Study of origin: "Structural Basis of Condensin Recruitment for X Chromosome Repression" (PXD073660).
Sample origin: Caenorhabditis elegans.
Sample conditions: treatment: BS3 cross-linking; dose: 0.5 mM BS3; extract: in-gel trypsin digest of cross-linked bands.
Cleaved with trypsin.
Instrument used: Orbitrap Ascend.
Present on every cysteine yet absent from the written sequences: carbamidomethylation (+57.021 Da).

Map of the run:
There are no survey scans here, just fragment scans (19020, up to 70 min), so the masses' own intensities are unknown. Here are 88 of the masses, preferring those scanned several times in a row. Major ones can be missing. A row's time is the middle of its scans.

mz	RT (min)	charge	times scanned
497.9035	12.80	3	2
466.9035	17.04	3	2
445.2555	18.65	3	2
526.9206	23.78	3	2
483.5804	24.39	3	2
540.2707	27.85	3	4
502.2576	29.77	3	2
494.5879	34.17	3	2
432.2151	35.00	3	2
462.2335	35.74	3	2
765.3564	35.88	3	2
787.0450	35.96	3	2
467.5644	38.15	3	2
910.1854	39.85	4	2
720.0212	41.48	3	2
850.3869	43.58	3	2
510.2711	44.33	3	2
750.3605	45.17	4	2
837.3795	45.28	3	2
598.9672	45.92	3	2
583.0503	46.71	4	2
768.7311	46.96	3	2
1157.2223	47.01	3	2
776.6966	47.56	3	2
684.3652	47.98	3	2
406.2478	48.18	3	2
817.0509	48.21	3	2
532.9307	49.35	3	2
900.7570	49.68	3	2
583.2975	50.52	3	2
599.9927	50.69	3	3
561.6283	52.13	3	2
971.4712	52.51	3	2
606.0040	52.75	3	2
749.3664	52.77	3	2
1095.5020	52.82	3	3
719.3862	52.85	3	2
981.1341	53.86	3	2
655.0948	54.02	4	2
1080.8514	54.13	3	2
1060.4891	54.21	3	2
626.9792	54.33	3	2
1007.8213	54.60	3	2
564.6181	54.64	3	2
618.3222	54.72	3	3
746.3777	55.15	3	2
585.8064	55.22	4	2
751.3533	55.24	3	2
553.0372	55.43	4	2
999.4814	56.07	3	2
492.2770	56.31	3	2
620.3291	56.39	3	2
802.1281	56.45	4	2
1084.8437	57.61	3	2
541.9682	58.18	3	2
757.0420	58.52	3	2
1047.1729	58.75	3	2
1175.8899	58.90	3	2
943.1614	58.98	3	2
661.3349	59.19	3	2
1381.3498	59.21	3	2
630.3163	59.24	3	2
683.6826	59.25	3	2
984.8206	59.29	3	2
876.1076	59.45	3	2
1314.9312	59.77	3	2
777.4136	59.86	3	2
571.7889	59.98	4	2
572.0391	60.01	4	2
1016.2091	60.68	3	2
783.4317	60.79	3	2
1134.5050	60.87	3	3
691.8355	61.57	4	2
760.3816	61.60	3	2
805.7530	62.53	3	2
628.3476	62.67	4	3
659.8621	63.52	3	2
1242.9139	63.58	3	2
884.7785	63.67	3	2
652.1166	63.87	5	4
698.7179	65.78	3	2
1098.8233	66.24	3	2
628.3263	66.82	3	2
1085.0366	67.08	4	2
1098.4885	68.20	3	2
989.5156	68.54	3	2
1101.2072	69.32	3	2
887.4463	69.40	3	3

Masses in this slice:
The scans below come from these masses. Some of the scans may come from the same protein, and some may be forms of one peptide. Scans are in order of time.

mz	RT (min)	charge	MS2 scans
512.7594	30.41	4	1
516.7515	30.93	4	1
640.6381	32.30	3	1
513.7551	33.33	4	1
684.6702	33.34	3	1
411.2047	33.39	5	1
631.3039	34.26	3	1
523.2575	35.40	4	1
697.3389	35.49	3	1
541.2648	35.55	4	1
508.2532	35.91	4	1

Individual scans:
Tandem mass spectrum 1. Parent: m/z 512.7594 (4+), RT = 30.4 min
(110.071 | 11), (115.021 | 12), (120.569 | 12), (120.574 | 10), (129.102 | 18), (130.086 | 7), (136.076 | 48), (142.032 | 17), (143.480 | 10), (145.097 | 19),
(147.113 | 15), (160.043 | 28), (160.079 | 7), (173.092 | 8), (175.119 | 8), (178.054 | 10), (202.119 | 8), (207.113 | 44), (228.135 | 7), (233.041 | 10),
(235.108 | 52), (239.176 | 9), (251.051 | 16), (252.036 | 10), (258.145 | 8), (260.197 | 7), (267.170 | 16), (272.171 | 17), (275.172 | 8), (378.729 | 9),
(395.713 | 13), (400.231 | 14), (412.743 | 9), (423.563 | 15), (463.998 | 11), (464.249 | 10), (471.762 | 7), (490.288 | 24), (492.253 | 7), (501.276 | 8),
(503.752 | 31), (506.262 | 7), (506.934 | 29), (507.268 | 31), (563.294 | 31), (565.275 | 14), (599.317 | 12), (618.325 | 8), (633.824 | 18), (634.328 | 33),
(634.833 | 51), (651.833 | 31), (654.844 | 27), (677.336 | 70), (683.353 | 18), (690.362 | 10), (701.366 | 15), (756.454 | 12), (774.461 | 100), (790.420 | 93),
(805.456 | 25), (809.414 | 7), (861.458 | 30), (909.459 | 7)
Fragment matches: y1 +R (175.119); y6 (805.456); y7²⁺ +H (471.762); y10²⁺ +SW(ox)A (651.833); y11²⁺ +V (701.366); y9-H2O²⁺ (599.317); imm. H (110.071); imm. Y (136.076)
Peptide call: MTAQSQVSW(ox)AHPEYIKR (prob. 35%) or other (prob. 65%)
Protein: Zinc finger protein sdc-3 (sdc-3, P34706), if the peptide is right

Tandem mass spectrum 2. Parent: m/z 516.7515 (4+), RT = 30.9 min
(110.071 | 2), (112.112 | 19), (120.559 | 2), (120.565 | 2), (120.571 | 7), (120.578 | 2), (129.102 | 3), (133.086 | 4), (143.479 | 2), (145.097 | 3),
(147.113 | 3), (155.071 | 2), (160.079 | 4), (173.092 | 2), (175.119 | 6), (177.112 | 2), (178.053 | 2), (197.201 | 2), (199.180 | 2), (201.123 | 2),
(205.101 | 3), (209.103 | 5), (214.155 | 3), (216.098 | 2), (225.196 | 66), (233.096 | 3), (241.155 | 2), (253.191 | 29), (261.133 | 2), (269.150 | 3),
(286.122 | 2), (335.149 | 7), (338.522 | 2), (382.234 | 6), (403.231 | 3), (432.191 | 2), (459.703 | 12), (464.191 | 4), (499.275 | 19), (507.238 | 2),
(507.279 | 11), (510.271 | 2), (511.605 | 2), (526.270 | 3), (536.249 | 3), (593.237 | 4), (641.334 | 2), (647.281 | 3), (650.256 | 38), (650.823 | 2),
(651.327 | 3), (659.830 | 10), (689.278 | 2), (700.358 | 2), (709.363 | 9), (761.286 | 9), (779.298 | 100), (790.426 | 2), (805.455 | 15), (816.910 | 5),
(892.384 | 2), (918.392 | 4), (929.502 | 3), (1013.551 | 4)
Fragment matches: y1 +R (175.119); y6 (805.455); y6²⁺ (403.231); y8 +AH (1013.551); y8²⁺ (507.279); y8³⁺ (338.522); y10²⁺ +SW(diox) (659.830); y11²⁺ +V (709.363); y13²⁺ +SQ (816.910); b2 +MT (233.096); b4 +AQ (432.191); b6 +SQ (647.281); y10-H2O²⁺ (650.823); y11-H2O²⁺ (700.358); b3-H2O (286.122); a2 (205.101); imm. H (110.071); y10-H2O²⁺ M+1 (651.327)
Peptide call: MTAQSQVSW(diox)AHPEYIKR (prob. 40%) or other (prob. 60%)
Protein: Zinc finger protein sdc-3 (sdc-3, P34706), if the peptide is right

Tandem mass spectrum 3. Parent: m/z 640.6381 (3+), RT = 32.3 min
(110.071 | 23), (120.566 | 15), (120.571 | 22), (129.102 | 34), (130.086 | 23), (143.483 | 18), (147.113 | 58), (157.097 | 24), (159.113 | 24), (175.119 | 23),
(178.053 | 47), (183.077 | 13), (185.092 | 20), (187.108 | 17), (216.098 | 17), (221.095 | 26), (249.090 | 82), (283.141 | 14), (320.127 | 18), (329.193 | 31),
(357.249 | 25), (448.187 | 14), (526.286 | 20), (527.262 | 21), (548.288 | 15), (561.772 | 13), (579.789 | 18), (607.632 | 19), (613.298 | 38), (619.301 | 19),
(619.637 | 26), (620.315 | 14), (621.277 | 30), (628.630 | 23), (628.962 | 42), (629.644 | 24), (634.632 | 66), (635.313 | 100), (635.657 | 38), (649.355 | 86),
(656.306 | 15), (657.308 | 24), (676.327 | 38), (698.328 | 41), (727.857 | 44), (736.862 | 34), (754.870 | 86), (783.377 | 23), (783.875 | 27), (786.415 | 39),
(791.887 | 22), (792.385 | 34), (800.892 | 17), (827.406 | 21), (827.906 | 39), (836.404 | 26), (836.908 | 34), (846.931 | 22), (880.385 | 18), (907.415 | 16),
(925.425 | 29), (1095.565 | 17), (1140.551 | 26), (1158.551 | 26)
Fragment matches: y1 +K (147.113); y5 (649.355); y6 +H (786.415); y9 +S(fo)WA (1158.551); y12²⁺ +SQV (736.862); y13²⁺ +Q (800.892); y14²⁺ +A (836.404); b2 +M(ox)T (249.090); b3 +A (320.127); b4 +Q (448.187); y1-H2O (129.102); y1-NH3 (130.086); y9-H2O (1140.551); y10-H2O²⁺ (620.315); y12-H2O²⁺ (727.857); y13-H2O²⁺ (791.887); y13-NH3²⁺ (792.385); y14-H2O²⁺ (827.406); b2-CH4SO (185.092); a2 (221.095); p-CH4SO³⁺ (619.301); p-H2O³⁺ (634.632); imm. H (110.071); p-CH4SO³⁺ M+1 (619.637); y14-H2O²⁺ M+1 (827.906); y14²⁺ M+1 (836.908)
Peptide call: M(ox)TAQSQVS(fo)WAHPEYIK (prob. 35%) or other (prob. 65%)
Protein: Zinc finger protein sdc-3 (sdc-3, P34706), if the peptide is right

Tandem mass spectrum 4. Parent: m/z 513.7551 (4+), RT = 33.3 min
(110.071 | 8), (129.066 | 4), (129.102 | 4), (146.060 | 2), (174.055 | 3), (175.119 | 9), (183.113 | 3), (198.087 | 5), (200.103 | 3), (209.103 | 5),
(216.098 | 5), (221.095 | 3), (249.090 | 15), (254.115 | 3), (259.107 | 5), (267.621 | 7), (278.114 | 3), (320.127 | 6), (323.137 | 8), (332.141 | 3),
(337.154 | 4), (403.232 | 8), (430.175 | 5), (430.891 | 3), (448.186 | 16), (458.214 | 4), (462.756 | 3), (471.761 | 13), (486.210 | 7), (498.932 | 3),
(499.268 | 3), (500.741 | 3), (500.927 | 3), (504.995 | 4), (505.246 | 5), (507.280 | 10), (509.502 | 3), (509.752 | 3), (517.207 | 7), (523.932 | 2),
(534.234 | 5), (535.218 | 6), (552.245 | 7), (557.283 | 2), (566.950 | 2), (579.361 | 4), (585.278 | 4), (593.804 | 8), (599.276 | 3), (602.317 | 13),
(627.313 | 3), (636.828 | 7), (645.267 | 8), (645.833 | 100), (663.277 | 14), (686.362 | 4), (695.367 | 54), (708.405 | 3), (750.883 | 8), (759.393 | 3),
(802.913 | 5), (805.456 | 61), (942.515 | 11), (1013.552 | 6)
Fragment matches: y1 +R (175.119); y4 +YIK (579.361); y5 +E (708.405); y6 +P (805.456); y6²⁺ (403.232); y7 +H (942.515); y7²⁺ (471.761); y8 +A (1013.552); y8²⁺ (507.280); y9²⁺ +W(kyn) (602.317); y10²⁺ +S (645.833); y10³⁺ (430.891); y11²⁺ +V (695.367); y12²⁺ +Q (759.393); y13²⁺ +S (802.913); b2 +M(ox)T (249.090); b3 +A (320.127); b4 +Q (448.186); b5 +S (535.218); b6 +Q (663.277); y7-H2O²⁺ (462.756); y9-NH3²⁺ (593.804); y10-H2O²⁺ (636.828); y11-H2O²⁺ (686.362); y12-NH3²⁺ (750.883); b4-H2O (430.175); b5-H2O (517.207); b6-CH4SO (599.276); b6-H2O (645.267); a2 (221.095); p-NH3⁴⁺ (509.502); QS-H2O internal (198.087); AQ internal (200.103); AH internal (209.103); QS internal (216.098); SW(kyn) internal (278.114); SW(kyn)AH internal (486.210); imm. H (110.071); p-NH3⁴⁺ M+1 (509.752)
Peptide call: M(ox)TAQSQVSW(kyn)AHPEYIKR (prob. 90%)
Protein: Zinc finger protein sdc-3 (sdc-3, P34706)

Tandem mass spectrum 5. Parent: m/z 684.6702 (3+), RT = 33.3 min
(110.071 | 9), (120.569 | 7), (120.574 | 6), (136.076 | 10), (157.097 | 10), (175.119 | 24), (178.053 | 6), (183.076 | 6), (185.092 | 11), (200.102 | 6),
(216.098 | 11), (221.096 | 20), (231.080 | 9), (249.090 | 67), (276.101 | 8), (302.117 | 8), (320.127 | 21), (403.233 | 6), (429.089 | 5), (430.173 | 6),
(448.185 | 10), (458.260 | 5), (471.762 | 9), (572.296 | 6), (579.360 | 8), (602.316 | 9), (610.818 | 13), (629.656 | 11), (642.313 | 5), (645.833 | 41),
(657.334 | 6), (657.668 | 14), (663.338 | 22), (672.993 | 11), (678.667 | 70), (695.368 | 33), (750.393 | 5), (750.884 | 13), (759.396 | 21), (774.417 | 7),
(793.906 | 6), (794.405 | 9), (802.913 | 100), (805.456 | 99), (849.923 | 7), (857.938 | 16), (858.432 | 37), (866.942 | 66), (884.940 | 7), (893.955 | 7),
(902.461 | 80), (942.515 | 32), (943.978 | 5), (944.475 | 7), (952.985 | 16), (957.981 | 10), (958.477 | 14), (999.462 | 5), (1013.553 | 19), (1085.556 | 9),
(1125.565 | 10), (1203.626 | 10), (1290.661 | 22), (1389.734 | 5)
Same neutral mass as scan 4, at another charge and at about the same time. Recurring here: scan 4's y7, y7²⁺, y8, y9²⁺, y10²⁺, y11²⁺, y12²⁺ and y13²⁺.
Fragment matches: y1 +R (175.119); y4 +YIK (579.360); y6 +PE (805.456); y6²⁺ (403.233); y7 +H (942.515); y7²⁺ (471.762); y8 +A (1013.553); y9 +W(kyn) (1203.626); y9²⁺ (602.316); y10 +S (1290.661); y10²⁺ (645.833); y11 +V (1389.734); y11²⁺ (695.368); y12²⁺ +Q (759.396); y13²⁺ +S (802.913); y14²⁺ +Q (866.942); y15²⁺ +A (902.461); y16²⁺ +T (952.985); b2 +M(ox)T (249.090); b3 +A (320.127); b4 +Q (448.185); y12-H2O²⁺ (750.393); y12-NH3²⁺ (750.884); y13-H2O²⁺ (793.906); y13-NH3²⁺ (794.405); y14-H2O²⁺ (857.938); y14-NH3²⁺ (858.432); y15-NH3²⁺ (893.955); y16-H2O²⁺ (943.978); y16-NH3²⁺ (944.475); b2-CH4SO (185.092); b2-H2O (231.080); b3-H2O (302.117); b4-H2O (430.173); a2 (221.096); p-CH4SO³⁺ (663.338); p-H2O³⁺ (678.667); AQ internal (200.102); QS internal (216.098); imm. H (110.071); imm. Y (136.076)
Peptide call: M(ox)TAQSQVSW(kyn)AHPEYIKR (prob. 90%)
Protein: Zinc finger protein sdc-3 (sdc-3, P34706)

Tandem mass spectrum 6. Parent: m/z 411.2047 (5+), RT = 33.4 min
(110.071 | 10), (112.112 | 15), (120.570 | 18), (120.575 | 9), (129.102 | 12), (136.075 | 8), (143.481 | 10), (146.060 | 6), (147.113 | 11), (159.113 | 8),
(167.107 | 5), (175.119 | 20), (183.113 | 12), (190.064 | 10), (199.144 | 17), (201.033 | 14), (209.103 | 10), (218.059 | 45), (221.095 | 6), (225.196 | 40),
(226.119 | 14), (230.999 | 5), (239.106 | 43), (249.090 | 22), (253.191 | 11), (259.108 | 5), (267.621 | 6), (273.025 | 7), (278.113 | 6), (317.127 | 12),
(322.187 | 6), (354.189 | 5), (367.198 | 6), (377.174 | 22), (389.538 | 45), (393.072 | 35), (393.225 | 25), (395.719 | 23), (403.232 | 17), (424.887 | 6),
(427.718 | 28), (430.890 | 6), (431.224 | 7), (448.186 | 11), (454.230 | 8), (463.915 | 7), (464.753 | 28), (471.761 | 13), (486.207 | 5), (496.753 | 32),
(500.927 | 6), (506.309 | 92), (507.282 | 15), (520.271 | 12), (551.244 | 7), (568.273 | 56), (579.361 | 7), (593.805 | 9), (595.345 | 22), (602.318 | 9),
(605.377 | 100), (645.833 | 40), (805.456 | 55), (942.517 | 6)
The same neutral mass as scan 5, at another charge and at about the same time. Recurring here: scan 5's y1, y4, y6, y6²⁺, y7, y7²⁺, y9²⁺ and y10²⁺.
Fragment matches: y1 +R (175.119); y4 +YIK (579.361); y6 +PE (805.456); y6²⁺ (403.232); y7 +H (942.517); y7²⁺ (471.761); y8²⁺ +A (507.282); y9²⁺ +W(kyn) (602.318); y10²⁺ +S (645.833); y10³⁺ (430.890); y11³⁺ +V (463.915); b2 +M(ox)T (249.090); b4 +AQ (448.186); y9-NH3²⁺ (593.805); a2 (221.095); SW(kyn)AH internal (486.207); imm. H (110.071); imm. Y (136.075); y10³⁺ M+1 (431.224)
Peptide call: M(ox)TAQSQVSW(kyn)AHPEYIKR (prob. 90%)
Protein: Zinc finger protein sdc-3 (sdc-3, P34706)

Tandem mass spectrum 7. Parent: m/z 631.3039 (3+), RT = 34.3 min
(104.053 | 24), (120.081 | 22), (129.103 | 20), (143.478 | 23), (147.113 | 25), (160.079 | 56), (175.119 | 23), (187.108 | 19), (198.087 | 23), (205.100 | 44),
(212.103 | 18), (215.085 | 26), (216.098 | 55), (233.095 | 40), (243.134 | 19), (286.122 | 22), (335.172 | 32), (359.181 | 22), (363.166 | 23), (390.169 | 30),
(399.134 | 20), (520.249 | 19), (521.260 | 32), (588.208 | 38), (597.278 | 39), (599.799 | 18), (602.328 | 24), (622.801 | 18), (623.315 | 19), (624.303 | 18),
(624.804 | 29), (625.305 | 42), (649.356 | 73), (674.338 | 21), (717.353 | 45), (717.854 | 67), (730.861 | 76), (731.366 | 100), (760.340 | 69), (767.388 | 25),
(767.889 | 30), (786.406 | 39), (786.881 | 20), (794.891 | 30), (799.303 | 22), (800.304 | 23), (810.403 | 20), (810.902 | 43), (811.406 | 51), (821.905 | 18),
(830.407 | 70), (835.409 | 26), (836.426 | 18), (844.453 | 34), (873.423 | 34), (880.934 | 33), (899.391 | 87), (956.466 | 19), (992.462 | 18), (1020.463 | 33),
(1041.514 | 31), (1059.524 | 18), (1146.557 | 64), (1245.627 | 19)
Fragment matches: y1 +K (147.113); y5 (649.356); y6 +H (786.406); y8 +W(ox)A (1059.524); y9 +S (1146.557); y10 +V (1245.627); y10²⁺ (623.315); y12²⁺ +SQ (730.861); y13²⁺ +Q (794.891); y14²⁺ +A (830.407); y15²⁺ +T (880.934); b2 +MT (233.095); y1-H2O (129.103); y8-H2O (1041.514); y8-H2O²⁺ (521.260); b2-H2O (215.085); b3-H2O (286.122); a2 (205.100); p-H2O³⁺ (625.305); PEY internal (390.169); imm. M (104.053); y12²⁺ M+1 (731.366)
Peptide call: MTAQSQVSW(ox)AHPEYIK (prob. 70%) or other (prob. 30%)
Protein: Zinc finger protein sdc-3 (sdc-3, P34706), if the peptide is right

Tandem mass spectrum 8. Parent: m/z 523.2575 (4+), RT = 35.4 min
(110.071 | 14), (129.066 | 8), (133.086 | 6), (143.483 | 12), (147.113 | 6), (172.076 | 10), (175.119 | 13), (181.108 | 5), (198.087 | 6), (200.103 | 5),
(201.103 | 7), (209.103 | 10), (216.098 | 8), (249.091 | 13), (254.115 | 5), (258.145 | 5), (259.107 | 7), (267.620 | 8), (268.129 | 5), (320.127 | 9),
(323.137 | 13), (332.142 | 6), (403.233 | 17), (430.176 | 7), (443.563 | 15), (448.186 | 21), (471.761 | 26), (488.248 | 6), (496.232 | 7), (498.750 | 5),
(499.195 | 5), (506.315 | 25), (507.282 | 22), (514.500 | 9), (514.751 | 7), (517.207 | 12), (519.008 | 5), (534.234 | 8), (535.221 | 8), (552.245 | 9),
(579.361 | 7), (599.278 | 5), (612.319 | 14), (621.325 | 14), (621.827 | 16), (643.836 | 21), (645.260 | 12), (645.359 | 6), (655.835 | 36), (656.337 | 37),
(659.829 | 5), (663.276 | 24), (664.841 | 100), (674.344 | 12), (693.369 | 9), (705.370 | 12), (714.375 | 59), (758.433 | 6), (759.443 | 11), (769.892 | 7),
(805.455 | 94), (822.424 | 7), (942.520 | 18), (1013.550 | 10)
Fragment matches: -
Peptide call: no peptide assigned

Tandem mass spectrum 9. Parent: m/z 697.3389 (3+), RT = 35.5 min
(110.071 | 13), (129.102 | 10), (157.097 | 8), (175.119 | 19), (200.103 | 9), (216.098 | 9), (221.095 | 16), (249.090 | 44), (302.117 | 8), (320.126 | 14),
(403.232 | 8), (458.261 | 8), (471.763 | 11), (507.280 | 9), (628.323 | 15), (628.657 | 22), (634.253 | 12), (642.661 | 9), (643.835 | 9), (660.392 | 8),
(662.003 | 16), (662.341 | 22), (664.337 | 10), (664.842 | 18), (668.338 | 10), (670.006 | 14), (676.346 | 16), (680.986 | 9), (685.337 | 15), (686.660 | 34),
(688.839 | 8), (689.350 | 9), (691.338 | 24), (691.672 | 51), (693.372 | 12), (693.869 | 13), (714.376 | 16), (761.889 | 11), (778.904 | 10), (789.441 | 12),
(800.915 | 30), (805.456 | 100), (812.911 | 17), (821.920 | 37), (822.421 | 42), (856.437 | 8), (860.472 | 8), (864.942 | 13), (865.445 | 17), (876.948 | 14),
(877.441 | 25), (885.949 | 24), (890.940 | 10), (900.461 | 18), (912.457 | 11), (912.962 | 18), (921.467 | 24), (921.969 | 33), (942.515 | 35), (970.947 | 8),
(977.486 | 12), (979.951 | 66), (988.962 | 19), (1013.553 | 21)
Fragment matches: -
Peptide call: no peptide assigned

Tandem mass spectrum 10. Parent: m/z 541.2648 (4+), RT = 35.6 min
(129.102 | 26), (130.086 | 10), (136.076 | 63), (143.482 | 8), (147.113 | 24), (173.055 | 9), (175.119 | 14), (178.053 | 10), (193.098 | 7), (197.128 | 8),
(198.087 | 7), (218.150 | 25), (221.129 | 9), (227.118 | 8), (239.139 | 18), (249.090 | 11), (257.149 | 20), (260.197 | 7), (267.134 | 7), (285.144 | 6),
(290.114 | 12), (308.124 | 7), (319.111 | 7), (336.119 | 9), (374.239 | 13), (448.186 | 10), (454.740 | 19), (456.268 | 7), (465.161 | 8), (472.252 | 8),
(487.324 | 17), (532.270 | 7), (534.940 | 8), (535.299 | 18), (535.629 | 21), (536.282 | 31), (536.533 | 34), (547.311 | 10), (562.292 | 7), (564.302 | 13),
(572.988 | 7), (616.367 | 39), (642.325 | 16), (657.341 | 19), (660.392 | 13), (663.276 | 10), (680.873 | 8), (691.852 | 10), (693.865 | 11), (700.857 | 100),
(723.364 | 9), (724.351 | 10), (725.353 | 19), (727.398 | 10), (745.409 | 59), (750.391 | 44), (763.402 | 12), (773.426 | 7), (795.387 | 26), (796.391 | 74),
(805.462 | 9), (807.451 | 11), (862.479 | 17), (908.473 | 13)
Fragment matches: -
Peptide call: unassigned

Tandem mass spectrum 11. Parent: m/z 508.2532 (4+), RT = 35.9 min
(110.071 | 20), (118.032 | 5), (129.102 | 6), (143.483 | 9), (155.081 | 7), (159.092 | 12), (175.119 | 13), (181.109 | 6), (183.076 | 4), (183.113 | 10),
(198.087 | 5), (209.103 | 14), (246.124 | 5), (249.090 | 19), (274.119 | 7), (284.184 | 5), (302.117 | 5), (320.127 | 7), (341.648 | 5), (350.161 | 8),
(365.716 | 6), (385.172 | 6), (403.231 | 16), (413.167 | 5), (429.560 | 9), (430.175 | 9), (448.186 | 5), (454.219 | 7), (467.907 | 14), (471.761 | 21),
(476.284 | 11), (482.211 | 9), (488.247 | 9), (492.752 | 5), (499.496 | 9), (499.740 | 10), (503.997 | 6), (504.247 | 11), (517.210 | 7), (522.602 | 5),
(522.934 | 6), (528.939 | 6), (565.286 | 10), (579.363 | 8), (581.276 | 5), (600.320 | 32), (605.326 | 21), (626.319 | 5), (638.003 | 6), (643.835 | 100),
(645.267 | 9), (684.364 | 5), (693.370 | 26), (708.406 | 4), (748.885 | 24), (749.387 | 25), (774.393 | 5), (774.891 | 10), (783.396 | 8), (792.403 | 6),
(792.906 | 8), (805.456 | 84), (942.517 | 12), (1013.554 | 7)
Relative to scan 6, this peptide measures about 22.00 Da lighter. Recurring here: scan 6's b2, b4, y1, y4, y6, y6²⁺, y7 and y7²⁺.
Fragment matches: y1 +R (175.119); y4 +YIK (579.363); y5 +E (708.406); y6 +P (805.456); y6²⁺ (403.231); y7 +H (942.517); y7²⁺ (471.761); y8 +A (1013.554); y9²⁺ +W (600.320); y10²⁺ +S (643.835); y10³⁺ (429.560); y11²⁺ +V (693.370); b2 +M(ox)T (249.090); b3 +A (320.127); b4 +Q (448.186); b5 +S(-h2o) (517.210); b6 +Q (645.267); y11-H2O²⁺ (684.364); y12-NH3²⁺ (748.885); y13-NH3²⁺ (783.396); b3-H2O (302.117); b4-H2O (430.175); p-NH3⁴⁺ (503.997); AH-CO internal (181.109); QS(-h2o) internal (198.087); AH internal (209.103); SW-CO internal (246.124); SW internal (274.119); SWAH internal (482.211); imm. H (110.071); imm. W (159.092); p-NH3⁴⁺ M+1 (504.247); y12-NH3²⁺ M+1 (749.387)
Peptide call: M(ox)TAQS(-h2o)QVSWAHPEYIKR (prob. 85%) or other (prob. 15%)
Protein: Zinc finger protein sdc-3 (sdc-3, P34706)

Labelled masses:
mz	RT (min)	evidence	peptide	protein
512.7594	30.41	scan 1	MTAQSQVSW(ox)AHPEYIKR (only a guess)	sdc-3, if the peptide is right
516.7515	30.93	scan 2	MTAQSQVSW(diox)AHPEYIKR (only a guess)	sdc-3, if the peptide is right
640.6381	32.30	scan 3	M(ox)TAQSQVS(fo)WAHPEYIK (only a guess)	sdc-3, if the peptide is right
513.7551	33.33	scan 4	M(ox)TAQSQVSW(kyn)AHPEYIKR	sdc-3
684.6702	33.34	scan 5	M(ox)TAQSQVSW(kyn)AHPEYIKR	sdc-3
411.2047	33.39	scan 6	M(ox)TAQSQVSW(kyn)AHPEYIKR	sdc-3
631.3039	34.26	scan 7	MTAQSQVSW(ox)AHPEYIK (uncertain)	sdc-3, if the peptide is right
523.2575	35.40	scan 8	unknown	-
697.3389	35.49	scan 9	unknown	-
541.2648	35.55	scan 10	unknown	-
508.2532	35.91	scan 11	M(ox)TAQS(-h2o)QVSWAHPEYIKR	sdc-3